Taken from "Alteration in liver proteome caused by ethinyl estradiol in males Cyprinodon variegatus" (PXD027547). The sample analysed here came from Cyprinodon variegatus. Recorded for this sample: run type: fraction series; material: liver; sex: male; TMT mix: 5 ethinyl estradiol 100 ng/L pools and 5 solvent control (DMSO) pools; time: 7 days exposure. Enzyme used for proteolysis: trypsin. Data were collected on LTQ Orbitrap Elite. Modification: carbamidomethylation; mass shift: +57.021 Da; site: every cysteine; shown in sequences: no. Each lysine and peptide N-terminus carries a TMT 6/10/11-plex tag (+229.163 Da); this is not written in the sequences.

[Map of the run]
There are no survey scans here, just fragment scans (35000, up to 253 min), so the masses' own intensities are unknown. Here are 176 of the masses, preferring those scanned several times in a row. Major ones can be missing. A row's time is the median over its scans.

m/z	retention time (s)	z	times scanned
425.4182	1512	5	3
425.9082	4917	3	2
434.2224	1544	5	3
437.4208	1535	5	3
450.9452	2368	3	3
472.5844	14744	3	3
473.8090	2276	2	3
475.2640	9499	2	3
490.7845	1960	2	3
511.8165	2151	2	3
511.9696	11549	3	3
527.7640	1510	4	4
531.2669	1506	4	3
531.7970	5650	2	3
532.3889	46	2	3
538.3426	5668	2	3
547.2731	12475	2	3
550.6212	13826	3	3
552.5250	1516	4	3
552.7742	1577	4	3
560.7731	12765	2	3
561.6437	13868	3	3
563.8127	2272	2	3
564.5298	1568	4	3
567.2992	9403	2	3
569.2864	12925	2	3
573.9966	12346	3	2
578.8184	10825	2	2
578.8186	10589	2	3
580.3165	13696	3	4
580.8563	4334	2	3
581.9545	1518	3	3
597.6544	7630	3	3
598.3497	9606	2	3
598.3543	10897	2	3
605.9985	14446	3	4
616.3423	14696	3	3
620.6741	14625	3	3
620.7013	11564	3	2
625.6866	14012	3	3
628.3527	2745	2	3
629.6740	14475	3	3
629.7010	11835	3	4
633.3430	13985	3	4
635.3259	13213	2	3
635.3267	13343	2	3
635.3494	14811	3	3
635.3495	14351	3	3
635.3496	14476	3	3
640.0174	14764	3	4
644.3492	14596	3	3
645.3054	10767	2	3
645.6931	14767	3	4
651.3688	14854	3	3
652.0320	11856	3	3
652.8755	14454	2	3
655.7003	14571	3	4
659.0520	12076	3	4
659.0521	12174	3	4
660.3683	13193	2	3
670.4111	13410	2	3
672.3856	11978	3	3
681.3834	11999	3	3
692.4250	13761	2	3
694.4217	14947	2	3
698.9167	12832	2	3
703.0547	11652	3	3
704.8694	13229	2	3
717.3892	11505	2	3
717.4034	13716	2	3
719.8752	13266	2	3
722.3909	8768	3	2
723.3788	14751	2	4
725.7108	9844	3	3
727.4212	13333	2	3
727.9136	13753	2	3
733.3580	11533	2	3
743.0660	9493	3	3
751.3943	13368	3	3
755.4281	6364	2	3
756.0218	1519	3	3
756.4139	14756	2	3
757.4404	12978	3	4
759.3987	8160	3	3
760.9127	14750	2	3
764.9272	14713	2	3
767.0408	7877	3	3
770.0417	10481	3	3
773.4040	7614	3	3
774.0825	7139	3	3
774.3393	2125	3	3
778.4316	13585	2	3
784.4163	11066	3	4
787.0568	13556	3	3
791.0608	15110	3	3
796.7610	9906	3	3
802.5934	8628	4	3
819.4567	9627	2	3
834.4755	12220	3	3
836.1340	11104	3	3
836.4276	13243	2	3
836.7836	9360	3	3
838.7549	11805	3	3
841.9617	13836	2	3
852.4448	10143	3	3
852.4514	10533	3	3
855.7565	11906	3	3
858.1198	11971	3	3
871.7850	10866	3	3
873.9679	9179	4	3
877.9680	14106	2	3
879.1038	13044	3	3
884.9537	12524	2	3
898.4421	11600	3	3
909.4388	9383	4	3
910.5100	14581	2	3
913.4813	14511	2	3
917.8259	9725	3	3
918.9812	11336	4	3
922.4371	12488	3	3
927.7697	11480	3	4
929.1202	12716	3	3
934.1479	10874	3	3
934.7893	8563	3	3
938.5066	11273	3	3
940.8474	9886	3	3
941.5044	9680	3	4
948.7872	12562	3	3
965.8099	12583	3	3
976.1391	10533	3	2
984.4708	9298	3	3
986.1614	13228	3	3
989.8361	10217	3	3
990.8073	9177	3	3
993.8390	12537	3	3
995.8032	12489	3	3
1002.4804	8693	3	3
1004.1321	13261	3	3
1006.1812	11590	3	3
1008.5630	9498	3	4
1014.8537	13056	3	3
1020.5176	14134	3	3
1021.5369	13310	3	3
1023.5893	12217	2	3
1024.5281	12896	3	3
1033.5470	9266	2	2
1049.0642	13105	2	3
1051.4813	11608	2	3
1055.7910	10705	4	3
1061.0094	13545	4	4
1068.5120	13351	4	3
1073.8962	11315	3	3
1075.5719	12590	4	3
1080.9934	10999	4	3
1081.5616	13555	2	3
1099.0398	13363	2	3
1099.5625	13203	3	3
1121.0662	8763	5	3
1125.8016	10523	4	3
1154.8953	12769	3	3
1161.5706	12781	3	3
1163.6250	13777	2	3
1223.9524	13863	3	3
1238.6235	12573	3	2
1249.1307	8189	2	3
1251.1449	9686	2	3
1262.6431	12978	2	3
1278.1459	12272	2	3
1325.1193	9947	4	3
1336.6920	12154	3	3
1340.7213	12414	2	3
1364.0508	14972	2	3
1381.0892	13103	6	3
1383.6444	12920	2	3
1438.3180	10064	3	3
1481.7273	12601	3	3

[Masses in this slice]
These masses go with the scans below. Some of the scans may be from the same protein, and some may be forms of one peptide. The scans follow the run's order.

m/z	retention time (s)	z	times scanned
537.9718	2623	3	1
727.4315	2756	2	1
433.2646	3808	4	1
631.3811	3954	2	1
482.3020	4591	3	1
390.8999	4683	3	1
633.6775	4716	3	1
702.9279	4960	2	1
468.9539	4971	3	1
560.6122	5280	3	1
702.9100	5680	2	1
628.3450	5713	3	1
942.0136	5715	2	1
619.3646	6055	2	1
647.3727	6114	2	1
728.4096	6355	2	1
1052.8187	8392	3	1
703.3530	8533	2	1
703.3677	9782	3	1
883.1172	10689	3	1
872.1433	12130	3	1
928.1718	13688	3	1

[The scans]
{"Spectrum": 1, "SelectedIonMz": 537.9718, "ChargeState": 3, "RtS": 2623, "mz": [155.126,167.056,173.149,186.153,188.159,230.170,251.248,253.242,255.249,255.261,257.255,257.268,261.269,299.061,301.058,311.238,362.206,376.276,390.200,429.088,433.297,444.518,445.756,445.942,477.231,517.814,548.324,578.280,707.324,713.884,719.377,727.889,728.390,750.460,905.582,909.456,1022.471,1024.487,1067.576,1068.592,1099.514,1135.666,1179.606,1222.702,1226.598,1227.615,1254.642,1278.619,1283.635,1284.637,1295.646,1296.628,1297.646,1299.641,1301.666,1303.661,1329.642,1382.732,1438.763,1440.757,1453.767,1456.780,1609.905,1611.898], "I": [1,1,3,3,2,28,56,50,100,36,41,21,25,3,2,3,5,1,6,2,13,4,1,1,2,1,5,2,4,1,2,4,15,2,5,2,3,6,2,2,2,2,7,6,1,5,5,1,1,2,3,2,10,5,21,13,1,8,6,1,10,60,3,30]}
Annotation: 230.170 is intact tag; 362.206 is a1; 376.276 is y1; 390.200 is b1; 433.297 is y2; 477.231 is b2; 517.814 is y5²⁺; 548.324 is y3; 578.280 is b3; 707.324 is b4; 905.582 is y4; 1135.666 is y6; 1179.606 is b6; 1222.702 is y7; 1611.898 is parent
Likeliest peptide: CSTEKDGK, 90%

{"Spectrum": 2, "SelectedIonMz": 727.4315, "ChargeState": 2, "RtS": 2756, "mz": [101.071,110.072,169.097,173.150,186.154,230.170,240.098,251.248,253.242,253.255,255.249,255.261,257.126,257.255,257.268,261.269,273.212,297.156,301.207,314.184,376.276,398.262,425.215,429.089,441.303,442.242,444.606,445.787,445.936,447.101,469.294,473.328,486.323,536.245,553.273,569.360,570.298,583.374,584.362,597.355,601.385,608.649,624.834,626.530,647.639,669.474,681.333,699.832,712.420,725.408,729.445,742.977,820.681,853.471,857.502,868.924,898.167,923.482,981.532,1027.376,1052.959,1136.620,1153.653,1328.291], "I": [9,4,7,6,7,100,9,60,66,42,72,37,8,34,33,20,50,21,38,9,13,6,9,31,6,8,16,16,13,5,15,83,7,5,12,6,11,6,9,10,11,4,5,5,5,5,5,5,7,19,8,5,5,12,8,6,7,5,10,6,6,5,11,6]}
Annotation: 101.071 is imm(Q); 230.170 is intact tag; 273.212 is a1; 297.156 is int. PAQ; 301.207 is b1; 376.276 is y1; 398.262 is b2; 425.215 is int. PAQQ; 441.303 is a3; 469.294 is b3; 473.328 is y2; 553.273 is int. PAQQQ; 569.360 is a4; 583.374 is y3-H2O; 584.362 is y3-NH3; 597.355 is b4; 601.385 is y3; 681.333 is int. PAQQQQ; 712.420 is y4-NH3; 725.408 is b5; 729.445 is y4; 853.471 is b6; 857.502 is y5; 981.532 is b7; 1136.620 is y8-NH3; 1153.653 is y8
Likeliest peptide: APAQQQQPK, 99%

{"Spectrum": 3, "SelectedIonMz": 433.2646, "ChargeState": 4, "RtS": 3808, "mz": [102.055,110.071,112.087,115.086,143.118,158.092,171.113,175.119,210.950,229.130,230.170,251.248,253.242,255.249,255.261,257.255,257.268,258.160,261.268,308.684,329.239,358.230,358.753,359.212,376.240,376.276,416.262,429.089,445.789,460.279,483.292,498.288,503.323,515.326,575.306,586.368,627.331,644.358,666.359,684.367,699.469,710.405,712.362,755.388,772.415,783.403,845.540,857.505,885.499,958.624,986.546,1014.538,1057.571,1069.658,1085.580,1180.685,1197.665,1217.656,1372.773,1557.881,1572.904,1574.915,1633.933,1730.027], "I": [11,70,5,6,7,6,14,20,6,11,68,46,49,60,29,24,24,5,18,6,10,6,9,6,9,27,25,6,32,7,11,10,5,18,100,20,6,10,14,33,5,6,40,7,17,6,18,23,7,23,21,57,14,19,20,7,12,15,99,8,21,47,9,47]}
Annotation: 102.055 is imm(E); 112.087 is imm(R-NH3); 230.170 is intact tag; 258.160 is b2²⁺; 358.753 is y4²⁺; 359.212 is b1; 376.276 is y1; 498.288 is b2-NH3; 627.331 is b3-NH3; 644.358 is b3; 699.469 is y4-NH3; 755.388 is b4-NH3; 772.415 is b4; 845.540 is y5; 857.505 is a5; 885.499 is b5; 958.624 is y6; 986.546 is a6; 1014.538 is b6; 1069.658 is y7-NH3; 1085.580 is b7; 1730.027 is parent
Likeliest peptide: EREQLEALRK, 99%

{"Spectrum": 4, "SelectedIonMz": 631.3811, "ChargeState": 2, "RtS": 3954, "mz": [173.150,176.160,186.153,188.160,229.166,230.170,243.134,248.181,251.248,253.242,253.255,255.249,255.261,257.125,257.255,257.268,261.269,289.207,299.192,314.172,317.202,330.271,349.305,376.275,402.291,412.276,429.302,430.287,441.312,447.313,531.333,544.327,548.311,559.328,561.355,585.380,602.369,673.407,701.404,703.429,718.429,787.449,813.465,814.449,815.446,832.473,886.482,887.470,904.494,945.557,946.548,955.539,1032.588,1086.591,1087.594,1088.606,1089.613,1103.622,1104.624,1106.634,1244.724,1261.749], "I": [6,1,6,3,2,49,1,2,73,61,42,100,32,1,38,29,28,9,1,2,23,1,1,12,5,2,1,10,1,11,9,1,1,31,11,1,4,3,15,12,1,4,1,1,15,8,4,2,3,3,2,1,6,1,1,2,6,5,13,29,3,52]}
Annotation: 230.170 is intact tag; 257.125 is int. AAN; 289.207 is a1; 314.172 is int. LEA; 317.202 is b1; 376.275 is y1; 402.291 is a2; 412.276 is b2-H2O; 429.302 is y2-H2O; 430.287 is b2; 447.313 is y2; 531.333 is a3; 544.327 is y3-NH3; 559.328 is b3; 561.355 is y3; 673.407 is a5; 701.404 is b5; 703.429 is y5; 787.449 is a6; 815.446 is b6; 832.473 is y6; 886.482 is b7; 945.557 is y7; 1261.749 is parent
Likeliest peptide: SLEAANAK, 99%

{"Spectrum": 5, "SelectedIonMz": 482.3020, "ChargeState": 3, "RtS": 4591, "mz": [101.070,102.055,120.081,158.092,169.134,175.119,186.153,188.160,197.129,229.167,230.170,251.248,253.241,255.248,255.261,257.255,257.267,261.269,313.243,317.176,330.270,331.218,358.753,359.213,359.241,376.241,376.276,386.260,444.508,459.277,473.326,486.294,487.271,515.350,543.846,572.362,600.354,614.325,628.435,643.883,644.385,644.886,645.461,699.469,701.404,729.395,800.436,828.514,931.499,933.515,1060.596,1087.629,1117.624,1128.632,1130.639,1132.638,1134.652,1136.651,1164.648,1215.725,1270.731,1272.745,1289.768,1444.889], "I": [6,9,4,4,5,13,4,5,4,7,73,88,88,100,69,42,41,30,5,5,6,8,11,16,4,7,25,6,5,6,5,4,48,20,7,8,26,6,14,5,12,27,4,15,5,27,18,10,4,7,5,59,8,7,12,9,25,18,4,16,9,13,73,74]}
Compared with scan 3, the neutral mass is about 285.15 Da lighter. Recurring here: scan 3's b1, y1 and y4²⁺. Moved by the same mass: that scan's b4 to 487.271 (b2 here), b5 to 600.354 (b3 here), b6 to 729.395 (b4 here), b7 to 800.436 (b5 here).
Annotation: 101.070 is imm(Q); 102.055 is imm(E); 230.170 is intact tag; 331.218 is a1; 358.753 is y4²⁺; 359.213 is b1; 376.276 is y1; 459.277 is a2; 487.271 is b2; 515.350 is y2-NH3; 543.846 is y7²⁺; 572.362 is a3; 600.354 is b3; 628.435 is y3-NH3; 645.461 is y3; 699.469 is y4-NH3; 701.404 is a4; 729.395 is b4; 800.436 is b5; 828.514 is y5-NH3; 1444.889 is parent
Likeliest peptide: EQLEALRK, 99%

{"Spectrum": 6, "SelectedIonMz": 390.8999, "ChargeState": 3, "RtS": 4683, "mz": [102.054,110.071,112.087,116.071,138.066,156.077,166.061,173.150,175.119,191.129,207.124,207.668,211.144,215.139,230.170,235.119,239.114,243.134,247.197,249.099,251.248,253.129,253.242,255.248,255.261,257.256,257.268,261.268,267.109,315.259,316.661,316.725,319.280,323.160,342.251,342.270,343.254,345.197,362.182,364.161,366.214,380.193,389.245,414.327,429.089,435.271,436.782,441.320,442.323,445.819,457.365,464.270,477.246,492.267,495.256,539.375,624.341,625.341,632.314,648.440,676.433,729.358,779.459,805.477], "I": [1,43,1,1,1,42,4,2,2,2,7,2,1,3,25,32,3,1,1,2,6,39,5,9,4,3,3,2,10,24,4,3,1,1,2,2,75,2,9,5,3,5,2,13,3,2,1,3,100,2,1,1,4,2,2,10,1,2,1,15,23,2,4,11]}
Annotation: 102.054 is imm(E); 110.071 is imm(H); 138.066 is y1-H2O; 156.077 is y1; 211.144 is int. LP; 215.139 is int. EL-CO; 230.170 is intact tag; 235.119 is y2-H2O; 239.114 is int. HE-CO; 243.134 is int. EL; 249.099 is int. HE-H2O; 253.129 is y2; 267.109 is int. HE; 315.259 is a1; 316.661 is y5²⁺; 343.254 is b1; 362.182 is int. HEL-H2O; 364.161 is int. PHE; 366.214 is y3; 380.193 is int. HEL; 414.327 is a2; 442.323 is b2; 477.246 is y4-H2O; 495.256 is y4; 539.375 is b3; 632.314 is y5; 648.440 is a4; 676.433 is b4; 805.477 is b5
Likeliest peptide: LVPHELPH, 99%

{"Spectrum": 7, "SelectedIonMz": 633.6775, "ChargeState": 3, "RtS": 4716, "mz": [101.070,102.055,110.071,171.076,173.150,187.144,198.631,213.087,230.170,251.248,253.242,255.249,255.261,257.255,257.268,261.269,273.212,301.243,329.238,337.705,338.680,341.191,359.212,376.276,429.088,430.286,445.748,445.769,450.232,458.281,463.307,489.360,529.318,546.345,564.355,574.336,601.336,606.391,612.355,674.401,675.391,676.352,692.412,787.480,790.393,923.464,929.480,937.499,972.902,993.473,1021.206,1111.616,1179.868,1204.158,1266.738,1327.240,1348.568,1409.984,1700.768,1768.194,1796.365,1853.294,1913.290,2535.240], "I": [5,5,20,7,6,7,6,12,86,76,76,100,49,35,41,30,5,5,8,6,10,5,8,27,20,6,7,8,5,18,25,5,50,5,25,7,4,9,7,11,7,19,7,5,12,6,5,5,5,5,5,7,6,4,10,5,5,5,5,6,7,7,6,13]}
Annotation: 101.070 is imm(Q); 102.055 is imm(E); 230.170 is intact tag; 337.705 is y4-H2O²⁺; 359.212 is b1; 376.276 is y1; 430.286 is a2; 458.281 is b2; 463.307 is y2; 529.318 is b3; 546.345 is y3-H2O; 564.355 is y3; 612.355 is b4-CH4SO; 674.401 is y4-H2O; 675.391 is y4-NH3; 676.352 is b4; 692.412 is y4; 787.480 is y5-H2O; 929.480 is b7-CH4SO; 993.473 is b7
Likeliest peptide: EVAM(+15.99)STETIQTSK, 99%

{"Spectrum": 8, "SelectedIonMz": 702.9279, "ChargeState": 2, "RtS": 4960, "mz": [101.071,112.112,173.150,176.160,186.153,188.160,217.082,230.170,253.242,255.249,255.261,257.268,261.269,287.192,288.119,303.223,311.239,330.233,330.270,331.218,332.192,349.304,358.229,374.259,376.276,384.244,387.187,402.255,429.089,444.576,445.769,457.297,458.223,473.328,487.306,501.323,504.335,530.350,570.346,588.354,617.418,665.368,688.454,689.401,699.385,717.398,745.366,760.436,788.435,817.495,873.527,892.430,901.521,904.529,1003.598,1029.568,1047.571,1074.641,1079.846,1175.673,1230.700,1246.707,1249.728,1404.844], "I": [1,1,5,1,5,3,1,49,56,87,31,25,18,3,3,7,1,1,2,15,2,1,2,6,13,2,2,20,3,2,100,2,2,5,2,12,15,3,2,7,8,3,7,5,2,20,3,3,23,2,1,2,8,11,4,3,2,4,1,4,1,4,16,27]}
Annotation: 101.071 is imm(Q); 230.170 is intact tag; 288.119 is int. SEA; 303.223 is a1; 331.218 is b1; 374.259 is a2; 376.276 is y1; 384.244 is b2-H2O; 387.187 is int. AVSE; 402.255 is b2; 473.328 is a3; 487.306 is y2-NH3; 501.323 is b3; 504.335 is y2; 570.346 is b4-H2O; 588.354 is b4; 617.418 is y3; 688.454 is y4; 689.401 is a5; 699.385 is b5-H2O; 717.398 is b5; 760.436 is a6; 788.435 is b6; 817.495 is y5; 873.527 is a7; 901.521 is b7; 904.529 is y6; 1003.598 is y7; 1029.568 is b8; 1074.641 is y8; 1404.844 is parent
Likeliest peptide: TAVSEAIQK, 99%

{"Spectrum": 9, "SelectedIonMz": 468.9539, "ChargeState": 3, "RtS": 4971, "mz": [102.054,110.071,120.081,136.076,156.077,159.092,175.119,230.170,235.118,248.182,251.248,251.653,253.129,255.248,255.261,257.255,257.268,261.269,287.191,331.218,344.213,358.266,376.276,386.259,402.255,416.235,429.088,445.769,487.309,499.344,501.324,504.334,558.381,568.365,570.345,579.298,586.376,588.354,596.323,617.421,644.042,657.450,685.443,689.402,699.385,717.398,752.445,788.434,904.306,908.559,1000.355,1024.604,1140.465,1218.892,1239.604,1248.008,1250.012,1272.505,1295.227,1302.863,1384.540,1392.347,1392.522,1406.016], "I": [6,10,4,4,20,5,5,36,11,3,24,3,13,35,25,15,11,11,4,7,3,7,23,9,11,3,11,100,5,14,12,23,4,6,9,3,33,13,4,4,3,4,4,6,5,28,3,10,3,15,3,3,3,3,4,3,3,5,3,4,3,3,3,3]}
The same neutral mass as scan 8, at another charge and at about the same time. The peaks in common include that scan's b2, b3, b4, b5, b6, y1, y2 and y3.
Annotation: 102.054 is imm(E); 230.170 is intact tag; 331.218 is b1; 358.266 is y1-H2O; 376.276 is y1; 402.255 is b2; 487.309 is y2-NH3; 501.324 is b3; 504.334 is y2; 570.345 is b4-H2O; 588.354 is b4; 617.421 is y3; 689.402 is a5; 699.385 is b5-H2O; 717.398 is b5; 788.434 is b6
Likeliest peptide: TAVSEAIQK, 99%

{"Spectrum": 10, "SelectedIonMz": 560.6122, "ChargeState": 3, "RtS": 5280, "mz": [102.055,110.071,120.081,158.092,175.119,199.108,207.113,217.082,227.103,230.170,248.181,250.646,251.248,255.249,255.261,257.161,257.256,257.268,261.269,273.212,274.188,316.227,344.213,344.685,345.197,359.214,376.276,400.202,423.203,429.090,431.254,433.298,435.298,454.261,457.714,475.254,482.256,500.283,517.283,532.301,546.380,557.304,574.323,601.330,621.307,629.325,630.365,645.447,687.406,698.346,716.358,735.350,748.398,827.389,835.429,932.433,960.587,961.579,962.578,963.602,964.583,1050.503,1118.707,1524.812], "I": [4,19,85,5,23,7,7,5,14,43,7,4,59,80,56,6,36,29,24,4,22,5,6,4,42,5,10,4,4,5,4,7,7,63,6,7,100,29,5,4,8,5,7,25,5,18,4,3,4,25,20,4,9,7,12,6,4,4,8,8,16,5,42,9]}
Annotation: 102.055 is imm(E); 110.071 is imm(H); 120.081 is imm(F); 158.092 is y1-NH3; 175.119 is y1; 199.108 is int. TP; 217.082 is int. SE; 227.103 is int. PE; 230.170 is intact tag; 250.646 is y4²⁺; 257.161 is y2-NH3; 274.188 is y2; 345.197 is b1; 423.203 is b5²⁺; 454.261 is a2; 457.714 is b6-H2O²⁺; 482.256 is b2; 500.283 is y4; 601.330 is y5; 629.325 is b3; 698.346 is b4-H2O; 716.358 is b4; 748.398 is y6; 827.389 is b5-H2O; 835.429 is y7; 932.433 is b6
Likeliest peptide: DHFSESFTPEVR, 99%

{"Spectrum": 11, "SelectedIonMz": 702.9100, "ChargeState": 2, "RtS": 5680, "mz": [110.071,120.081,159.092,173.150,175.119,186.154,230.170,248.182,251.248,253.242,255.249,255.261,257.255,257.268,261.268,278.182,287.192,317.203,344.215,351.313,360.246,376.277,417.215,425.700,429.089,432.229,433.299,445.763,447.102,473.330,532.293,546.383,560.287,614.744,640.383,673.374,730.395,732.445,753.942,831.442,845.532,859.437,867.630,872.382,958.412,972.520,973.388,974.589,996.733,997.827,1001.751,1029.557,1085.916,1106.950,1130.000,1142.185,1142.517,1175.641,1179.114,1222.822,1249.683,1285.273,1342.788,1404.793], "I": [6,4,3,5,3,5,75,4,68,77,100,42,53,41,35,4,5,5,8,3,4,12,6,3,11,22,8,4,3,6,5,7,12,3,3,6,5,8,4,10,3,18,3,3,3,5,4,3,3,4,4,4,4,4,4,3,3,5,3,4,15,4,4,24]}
Annotation: 230.170 is intact tag; 317.203 is b1; 376.277 is y1; 432.229 is b2; 433.299 is y2; 532.293 is a3; 546.383 is y3; 560.287 is b3; 673.374 is b4; 730.395 is b5; 732.445 is y5; 831.442 is a6; 845.532 is y6; 859.437 is b6; 972.520 is b7
Likeliest peptide: SDQLGELGK, 90%

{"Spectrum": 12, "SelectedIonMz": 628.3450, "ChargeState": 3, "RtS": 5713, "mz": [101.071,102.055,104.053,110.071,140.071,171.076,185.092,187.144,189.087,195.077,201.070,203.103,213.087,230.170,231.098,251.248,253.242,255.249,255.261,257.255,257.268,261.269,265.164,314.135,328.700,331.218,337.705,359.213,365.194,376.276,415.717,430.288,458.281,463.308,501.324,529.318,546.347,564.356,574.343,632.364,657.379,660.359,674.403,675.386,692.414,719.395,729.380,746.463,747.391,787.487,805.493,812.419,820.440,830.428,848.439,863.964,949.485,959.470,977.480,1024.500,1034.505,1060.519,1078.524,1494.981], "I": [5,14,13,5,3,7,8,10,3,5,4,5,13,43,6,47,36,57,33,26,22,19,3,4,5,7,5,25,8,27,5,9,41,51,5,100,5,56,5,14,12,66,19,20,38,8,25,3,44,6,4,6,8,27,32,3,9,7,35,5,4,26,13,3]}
Against scan 7, this peptide measures about 16.00 Da lighter. Shared peaks include scan 7's b1, b2, b3, y1, y2, y3 and y4. Shifted by that mass: that scan's b4 to 660.359, b7 to 977.480.
Annotation: 101.071 is imm(Q); 102.055 is imm(E); 104.053 is imm(M); 171.076 is int. ST-H2O; 189.087 is int. ST; 203.103 is int. TE-CO; 213.087 is int. TE-H2O; 230.170 is intact tag; 231.098 is int. TE; 331.218 is a1; 337.705 is y4-H2O²⁺; 359.213 is b1; 376.276 is y1; 430.288 is a2; 458.281 is b2; 463.308 is y2; 501.324 is a3; 529.318 is b3; 546.347 is y3-H2O; 564.356 is y3; 632.364 is a4; 660.359 is b4; 674.403 is y4-H2O; 675.386 is y4-NH3; 692.414 is y4; 719.395 is a5; 729.380 is b5-H2O; 747.391 is b5; 787.487 is y5-H2O; 805.493 is y5; 820.440 is a6; 830.428 is b6-H2O; 848.439 is b6; 949.485 is a7; 959.470 is b7-H2O; 977.480 is b7; 1060.519 is b8-H2O; 1078.524 is b8
Likeliest peptide: EVAMSTETIQTSK, 99%

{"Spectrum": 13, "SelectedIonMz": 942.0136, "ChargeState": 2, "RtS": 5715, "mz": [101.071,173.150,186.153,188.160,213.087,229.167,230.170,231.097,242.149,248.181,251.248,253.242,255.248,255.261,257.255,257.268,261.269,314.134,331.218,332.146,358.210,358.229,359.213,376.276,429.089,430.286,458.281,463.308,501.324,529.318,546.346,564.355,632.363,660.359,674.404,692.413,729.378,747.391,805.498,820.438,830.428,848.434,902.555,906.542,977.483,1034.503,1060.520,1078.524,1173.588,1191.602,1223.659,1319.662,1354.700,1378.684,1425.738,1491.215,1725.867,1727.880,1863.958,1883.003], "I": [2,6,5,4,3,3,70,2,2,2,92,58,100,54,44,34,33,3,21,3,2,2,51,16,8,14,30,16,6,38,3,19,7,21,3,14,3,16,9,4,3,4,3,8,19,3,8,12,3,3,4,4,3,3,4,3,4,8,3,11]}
The same neutral mass as scan 12, at another charge and at about the same time. Shared peaks include scan 12's b6, b7, b8, y1, y2, y3, y4 and y5.
Annotation: 101.071 is imm(Q); 230.170 is intact tag; 314.134 is int. TET-H2O; 331.218 is a1; 332.146 is int. TET; 359.213 is b1; 376.276 is y1; 430.286 is a2; 458.281 is b2; 463.308 is y2; 501.324 is a3; 529.318 is b3; 546.346 is y3-H2O; 564.355 is y3; 632.363 is a4; 660.359 is b4; 674.404 is y4-H2O; 692.413 is y4; 729.378 is b5-H2O; 747.391 is b5; 805.498 is y5; 820.438 is a6; 830.428 is b6-H2O; 848.434 is b6; 906.542 is y6; 977.483 is b7; 1060.520 is b8-H2O; 1078.524 is b8; 1191.602 is b9; 1223.659 is y9; 1319.662 is b10; 1354.700 is y10; 1425.738 is y11
Likeliest peptide: EVAMSTETIQTSK, 99%

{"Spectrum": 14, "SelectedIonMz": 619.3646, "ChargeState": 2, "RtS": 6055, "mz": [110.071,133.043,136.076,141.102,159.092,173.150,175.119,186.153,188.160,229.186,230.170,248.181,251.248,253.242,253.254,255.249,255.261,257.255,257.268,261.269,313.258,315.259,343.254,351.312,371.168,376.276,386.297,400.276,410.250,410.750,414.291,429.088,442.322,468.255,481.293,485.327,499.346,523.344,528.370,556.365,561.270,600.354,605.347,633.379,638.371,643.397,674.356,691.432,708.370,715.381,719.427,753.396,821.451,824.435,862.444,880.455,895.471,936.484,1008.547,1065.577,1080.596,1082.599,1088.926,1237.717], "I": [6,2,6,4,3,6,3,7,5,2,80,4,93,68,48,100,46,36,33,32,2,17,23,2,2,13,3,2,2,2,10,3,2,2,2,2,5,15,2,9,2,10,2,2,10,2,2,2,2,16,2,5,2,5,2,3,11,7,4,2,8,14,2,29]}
Annotation: 230.170 is intact tag; 315.259 is a1; 343.254 is b1; 376.276 is y1; 386.297 is a2; 414.291 is b2; 485.327 is b3; 523.344 is y2; 600.354 is b4; 638.371 is y3; 715.381 is b5; 753.396 is y4; 824.435 is y5; 862.444 is b6; 895.471 is y6; 1237.717 is parent
Likeliest peptide: LAADDFK, 99%

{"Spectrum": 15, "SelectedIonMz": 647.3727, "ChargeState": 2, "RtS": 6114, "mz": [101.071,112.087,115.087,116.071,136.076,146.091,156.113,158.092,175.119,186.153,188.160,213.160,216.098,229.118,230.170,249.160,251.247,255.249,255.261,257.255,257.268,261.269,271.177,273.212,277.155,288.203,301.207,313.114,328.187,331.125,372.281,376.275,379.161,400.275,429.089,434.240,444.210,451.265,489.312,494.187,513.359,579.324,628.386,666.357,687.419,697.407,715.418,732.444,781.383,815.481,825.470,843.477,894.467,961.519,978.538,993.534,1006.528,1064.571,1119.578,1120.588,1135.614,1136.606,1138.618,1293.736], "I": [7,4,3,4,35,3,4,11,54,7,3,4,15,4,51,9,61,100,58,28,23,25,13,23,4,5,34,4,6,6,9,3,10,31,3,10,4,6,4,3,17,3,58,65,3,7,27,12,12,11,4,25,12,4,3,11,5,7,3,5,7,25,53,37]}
Annotation: 101.071 is imm(Q); 112.087 is imm(R-NH3); 136.076 is imm(Y); 158.092 is y1-NH3; 175.119 is y1; 213.160 is int. VL; 216.098 is int. SQ; 229.118 is int. LD; 230.170 is intact tag; 249.160 is int. YL-CO; 271.177 is y2-NH3; 273.212 is a1; 277.155 is int. YL; 288.203 is y2; 301.207 is b1; 313.114 is int. DSQ-H2O; 328.187 is int. VLD; 331.125 is int. DSQ; 372.281 is a2; 379.161 is int. SQY; 400.275 is b2; 434.240 is y3-NH3; 444.210 is int. LDSQ; 451.265 is y3; 494.187 is int. DSQY; 513.359 is b3; 579.324 is y4; 628.386 is b4; 666.357 is y5; 687.419 is a5; 697.407 is b5-H2O; 715.418 is b5; 781.383 is y6; 815.481 is a6; 825.470 is b6-H2O; 843.477 is b6; 894.467 is y7; 993.534 is y8; 1293.736 is parent
Likeliest peptide: AVLDSQYLR, 99%

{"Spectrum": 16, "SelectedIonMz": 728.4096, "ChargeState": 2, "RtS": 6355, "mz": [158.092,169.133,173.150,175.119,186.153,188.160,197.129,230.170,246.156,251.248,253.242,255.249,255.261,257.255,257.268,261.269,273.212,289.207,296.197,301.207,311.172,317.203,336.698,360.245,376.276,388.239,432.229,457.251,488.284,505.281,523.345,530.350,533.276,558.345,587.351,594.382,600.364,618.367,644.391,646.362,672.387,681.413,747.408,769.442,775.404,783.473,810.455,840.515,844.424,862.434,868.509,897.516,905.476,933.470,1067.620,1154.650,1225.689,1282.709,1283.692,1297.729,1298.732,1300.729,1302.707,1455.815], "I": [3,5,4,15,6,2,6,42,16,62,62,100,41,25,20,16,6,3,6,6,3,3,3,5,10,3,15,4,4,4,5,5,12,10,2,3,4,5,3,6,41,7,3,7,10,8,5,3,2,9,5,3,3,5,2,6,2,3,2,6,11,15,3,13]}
Annotation: 230.170 is intact tag; 289.207 is a1; 317.203 is b1; 376.276 is y1; 432.229 is b2; 505.281 is a3; 523.345 is y2; 533.276 is b3; 594.382 is y3; 618.367 is a4; 646.362 is b4; 681.413 is y4; 747.408 is a5; 775.404 is b5; 810.455 is y5; 844.424 is b6-H2O; 862.434 is b6; 905.476 is a7; 933.470 is b7; 1455.815 is parent
Likeliest peptide: SDTIESAFK, 90%
Further peaks fit a co-eluting peptide: ASGLNPVVLEAR, 2+, precursor 727.93. Ions: 175.119 is y1; 246.156 is y2; 388.239 is b2; 488.284 is y4; 558.345 is b4; 587.351 is y5; 672.387 is b5; 769.442 is b6; 783.473 is y7; 868.509 is b7; 897.516 is y8; 1067.620 is y10; 1154.650 is y11

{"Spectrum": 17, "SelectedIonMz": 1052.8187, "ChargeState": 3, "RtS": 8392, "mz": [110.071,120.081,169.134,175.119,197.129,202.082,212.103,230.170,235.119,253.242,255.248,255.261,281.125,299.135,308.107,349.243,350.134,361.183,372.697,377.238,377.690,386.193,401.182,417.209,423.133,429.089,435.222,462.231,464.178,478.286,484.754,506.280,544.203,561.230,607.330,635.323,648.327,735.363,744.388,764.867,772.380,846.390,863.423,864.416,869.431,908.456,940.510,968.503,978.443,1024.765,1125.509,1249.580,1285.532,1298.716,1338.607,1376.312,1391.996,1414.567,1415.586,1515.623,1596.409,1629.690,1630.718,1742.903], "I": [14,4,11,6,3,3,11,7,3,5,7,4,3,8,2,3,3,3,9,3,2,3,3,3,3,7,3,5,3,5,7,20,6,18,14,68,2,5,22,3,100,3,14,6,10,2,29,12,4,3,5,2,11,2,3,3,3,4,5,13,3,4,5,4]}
Annotation: 110.071 is imm(H); 120.081 is imm(F); 169.134 is int. PV-CO; 175.119 is y1; 197.129 is int. PV; 202.082 is int. NS; 212.103 is int. PN; 230.170 is intact tag; 235.119 is int. HP; 281.125 is int. PNS-H2O; 299.135 is int. PNS; 308.107 is int. CF; 349.243 is a1; 350.134 is int. SFD; 361.183 is y3; 377.238 is b1; 377.690 is b4-H2O²⁺; 423.133 is int. CFD; 435.222 is b5²⁺; 462.231 is y4; 464.178 is int. NSFD; 478.286 is a2; 484.754 is b6²⁺; 506.280 is b2; 561.230 is int. PNSFD; 607.330 is a3; 635.323 is b3; 648.327 is y6; 735.363 is y7; 744.388 is a4; 764.867 is b11²⁺; 772.380 is b4; 846.390 is y8-NH3; 863.423 is y8; 869.431 is b5; 940.510 is a6; 968.503 is b6; 978.443 is y9; 1125.509 is y10; 1285.532 is y11; 1515.623 is y13
Likeliest peptide: FEEHPVPNSFDITECFDQSSVTGER, 99%

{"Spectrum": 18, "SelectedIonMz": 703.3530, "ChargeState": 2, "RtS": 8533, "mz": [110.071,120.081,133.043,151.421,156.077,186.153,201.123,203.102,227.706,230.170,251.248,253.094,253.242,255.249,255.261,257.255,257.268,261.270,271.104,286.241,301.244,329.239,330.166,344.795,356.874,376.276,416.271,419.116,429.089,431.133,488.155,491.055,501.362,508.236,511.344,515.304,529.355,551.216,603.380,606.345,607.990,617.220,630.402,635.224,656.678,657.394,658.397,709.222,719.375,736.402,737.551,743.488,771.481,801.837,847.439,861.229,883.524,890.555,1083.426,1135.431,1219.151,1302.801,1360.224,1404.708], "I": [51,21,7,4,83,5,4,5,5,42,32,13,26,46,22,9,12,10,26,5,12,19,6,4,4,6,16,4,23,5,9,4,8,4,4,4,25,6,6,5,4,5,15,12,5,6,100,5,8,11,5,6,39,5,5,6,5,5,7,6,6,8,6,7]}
Annotation: 110.071 is imm(H); 120.081 is imm(F); 133.043 is imm(C(cam)); 156.077 is y1; 201.123 is int. SL; 230.170 is intact tag; 253.094 is y2-H2O; 271.104 is y2; 301.244 is a1; 329.239 is b1; 330.166 is int. SLE; 416.271 is b2; 431.133 is y3; 488.155 is y4; 501.362 is a3; 511.344 is b3-H2O; 529.355 is b3; 617.220 is y5-H2O; 630.402 is a4; 635.224 is y5; 658.397 is b4; 743.488 is a5; 771.481 is b5
Likeliest peptide: VSLELFGCDH, 99%

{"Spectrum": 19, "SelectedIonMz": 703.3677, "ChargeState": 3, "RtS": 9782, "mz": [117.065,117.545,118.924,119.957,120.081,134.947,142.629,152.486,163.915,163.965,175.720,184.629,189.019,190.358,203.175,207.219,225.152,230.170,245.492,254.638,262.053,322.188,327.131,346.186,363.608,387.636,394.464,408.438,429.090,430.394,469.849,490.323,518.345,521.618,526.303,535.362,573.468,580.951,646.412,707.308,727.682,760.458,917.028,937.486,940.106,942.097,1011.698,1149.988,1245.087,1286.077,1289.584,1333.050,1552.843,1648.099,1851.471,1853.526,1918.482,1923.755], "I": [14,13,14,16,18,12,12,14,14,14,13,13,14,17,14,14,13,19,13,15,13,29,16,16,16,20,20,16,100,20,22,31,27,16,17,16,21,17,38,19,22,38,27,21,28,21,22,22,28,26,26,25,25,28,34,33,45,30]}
Annotation: 120.081 is imm(F); 230.170 is intact tag; 322.188 is y2; 490.323 is b2; 646.412 is b4; 760.458 is b5
Likeliest peptide: LFVGNLPNDITEEDFR, 55%

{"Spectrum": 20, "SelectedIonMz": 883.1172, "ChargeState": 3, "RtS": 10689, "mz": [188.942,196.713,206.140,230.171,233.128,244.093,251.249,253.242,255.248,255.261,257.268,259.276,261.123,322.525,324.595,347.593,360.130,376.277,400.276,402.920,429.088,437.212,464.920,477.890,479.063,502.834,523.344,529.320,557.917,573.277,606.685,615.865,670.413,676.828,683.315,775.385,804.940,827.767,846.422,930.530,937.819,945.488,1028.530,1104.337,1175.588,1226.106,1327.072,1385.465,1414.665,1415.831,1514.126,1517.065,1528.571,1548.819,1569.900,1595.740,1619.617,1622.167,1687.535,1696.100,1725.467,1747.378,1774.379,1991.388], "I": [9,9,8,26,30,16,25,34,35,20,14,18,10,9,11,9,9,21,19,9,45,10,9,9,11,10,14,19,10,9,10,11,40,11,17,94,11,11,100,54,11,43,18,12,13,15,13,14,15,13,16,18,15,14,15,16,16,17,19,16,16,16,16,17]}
Annotation: 230.171 is intact tag; 376.277 is y1; 400.276 is b2; 523.344 is y2; 529.320 is b3; 670.413 is y3; 775.385 is b5; 846.422 is b6; 930.530 is y5; 945.488 is b7; 1028.530 is b8-H2O; 1175.588 is b9
Likeliest peptide: GLEMDAVTENEEGIPYFFK, 99%

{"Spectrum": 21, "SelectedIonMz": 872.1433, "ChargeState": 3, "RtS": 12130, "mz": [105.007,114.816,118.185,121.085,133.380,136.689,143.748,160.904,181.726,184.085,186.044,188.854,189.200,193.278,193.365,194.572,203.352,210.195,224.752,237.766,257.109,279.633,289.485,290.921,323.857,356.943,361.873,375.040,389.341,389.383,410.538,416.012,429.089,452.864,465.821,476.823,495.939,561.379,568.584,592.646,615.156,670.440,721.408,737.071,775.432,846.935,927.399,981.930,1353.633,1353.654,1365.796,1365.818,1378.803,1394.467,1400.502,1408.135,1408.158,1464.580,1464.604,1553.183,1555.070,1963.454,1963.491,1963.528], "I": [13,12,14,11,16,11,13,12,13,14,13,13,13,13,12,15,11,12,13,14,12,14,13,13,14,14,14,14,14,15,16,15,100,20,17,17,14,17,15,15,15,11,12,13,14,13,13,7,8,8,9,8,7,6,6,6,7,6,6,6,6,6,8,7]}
Annotation: -
Likeliest peptide: not identified

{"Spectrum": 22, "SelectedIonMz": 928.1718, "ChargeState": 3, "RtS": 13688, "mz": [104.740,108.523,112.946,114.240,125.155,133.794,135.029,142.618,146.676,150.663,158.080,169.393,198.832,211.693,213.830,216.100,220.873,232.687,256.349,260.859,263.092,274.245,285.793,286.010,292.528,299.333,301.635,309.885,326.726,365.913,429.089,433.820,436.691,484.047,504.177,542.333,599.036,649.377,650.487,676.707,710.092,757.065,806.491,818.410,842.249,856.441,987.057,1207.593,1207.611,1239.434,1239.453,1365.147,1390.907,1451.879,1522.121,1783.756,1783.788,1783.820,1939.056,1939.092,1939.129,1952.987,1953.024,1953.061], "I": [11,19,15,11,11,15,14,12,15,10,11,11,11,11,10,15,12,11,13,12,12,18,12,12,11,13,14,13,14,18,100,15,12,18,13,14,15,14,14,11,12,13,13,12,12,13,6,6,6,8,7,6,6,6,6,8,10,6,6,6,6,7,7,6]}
Annotation: -
Likeliest peptide: unassigned

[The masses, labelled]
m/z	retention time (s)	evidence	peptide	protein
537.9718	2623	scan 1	CSTEKDGK	Histamine N-methyltransferase (A0A3Q2DCM0)
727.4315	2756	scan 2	APAQQQQPK	Splicing factor proline/glutamine-rich (A0A3Q2DCP4)
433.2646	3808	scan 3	EREQLEALRK	ATPase inhibitor, mitochondrial (A0A3Q2D9N0)
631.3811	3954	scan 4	SLEAANAK	Si:ch211-156l18.7 (A0A3Q2EF51)
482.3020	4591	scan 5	EQLEALRK	ATPase inhibitor, mitochondrial (A0A3Q2D9N0)
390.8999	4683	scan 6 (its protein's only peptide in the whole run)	LVPHELPH	Cytochrome c oxidase subunit 5B, mitochondrial (A0A3Q2DX70) (rests on one peptide)
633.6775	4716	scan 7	EVAM(+15.99)STETIQTSK	Si:ch211-156l18.7 (A0A3Q2EF51)
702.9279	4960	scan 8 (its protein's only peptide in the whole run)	TAVSEAIQK	Ribulose-phosphate 3-epimerase (A0A3Q2DRM6) (rests on one peptide)
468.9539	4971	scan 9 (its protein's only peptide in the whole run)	TAVSEAIQK	Ribulose-phosphate 3-epimerase (A0A3Q2DRM6) (rests on one peptide)
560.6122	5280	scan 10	DHFSESFTPEVR	Histamine N-methyltransferase (A0A3Q2DCM0)
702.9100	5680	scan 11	SDQLGELGK	ATPase inhibitor, mitochondrial (A0A3Q2D9N0)
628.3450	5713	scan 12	EVAMSTETIQTSK	Si:ch211-156l18.7 (A0A3Q2EF51)
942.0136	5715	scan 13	EVAMSTETIQTSK	Si:ch211-156l18.7 (A0A3Q2EF51)
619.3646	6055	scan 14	LAADDFK	Si:ch211-156l18.7 (A0A3Q2EF51)
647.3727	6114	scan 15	AVLDSQYLR	Dihydroxyacetone phosphate acyltransferase-like (A0A3Q2EI18)
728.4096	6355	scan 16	SDTIESAFK	Hemopexin a (A0A3Q2DKT4)
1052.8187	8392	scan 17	FEEHPVPNSFDITECFDQSSVTGER	Histamine N-methyltransferase (A0A3Q2DCM0)
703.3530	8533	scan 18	VSLELFGCDH	Hemopexin a (A0A3Q2DKT4)
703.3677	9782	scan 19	LFVGNLPNDITEEDFR (uncertain)	Splicing factor proline/glutamine-rich (A0A3Q2DCP4), if the peptide is right
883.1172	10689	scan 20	GLEMDAVTENEEGIPYFFK	Hemopexin a (A0A3Q2DKT4)
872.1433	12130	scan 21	unlabelled	-
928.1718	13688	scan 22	unlabelled	-

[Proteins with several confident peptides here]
- Scans 1, 10 and 17: 3 peptides of Histamine N-methyltransferase (A0A3Q2DCM0). These scans cover residues 215-239, 248-259 and 270-277 of its 291 residues.
- Scans 3, 5 and 11: 3 peptides of ATPase inhibitor, mitochondrial (A0A3Q2D9N0). These scans cover residues 22-30 and 65-74 of its 108 residues.
- Scans 4, 7, 12, 13 and 14: 3 peptides of Si:ch211-156l18.7 (A0A3Q2EF51). These scans cover residues 83-90, 143-149 and 264-276 of its 373 residues.
- Scans 16, 18 and 20: 3 peptides of Hemopexin a (A0A3Q2DKT4). These scans cover residues 35-53, 264-272 and 408-417 of its 417 residues.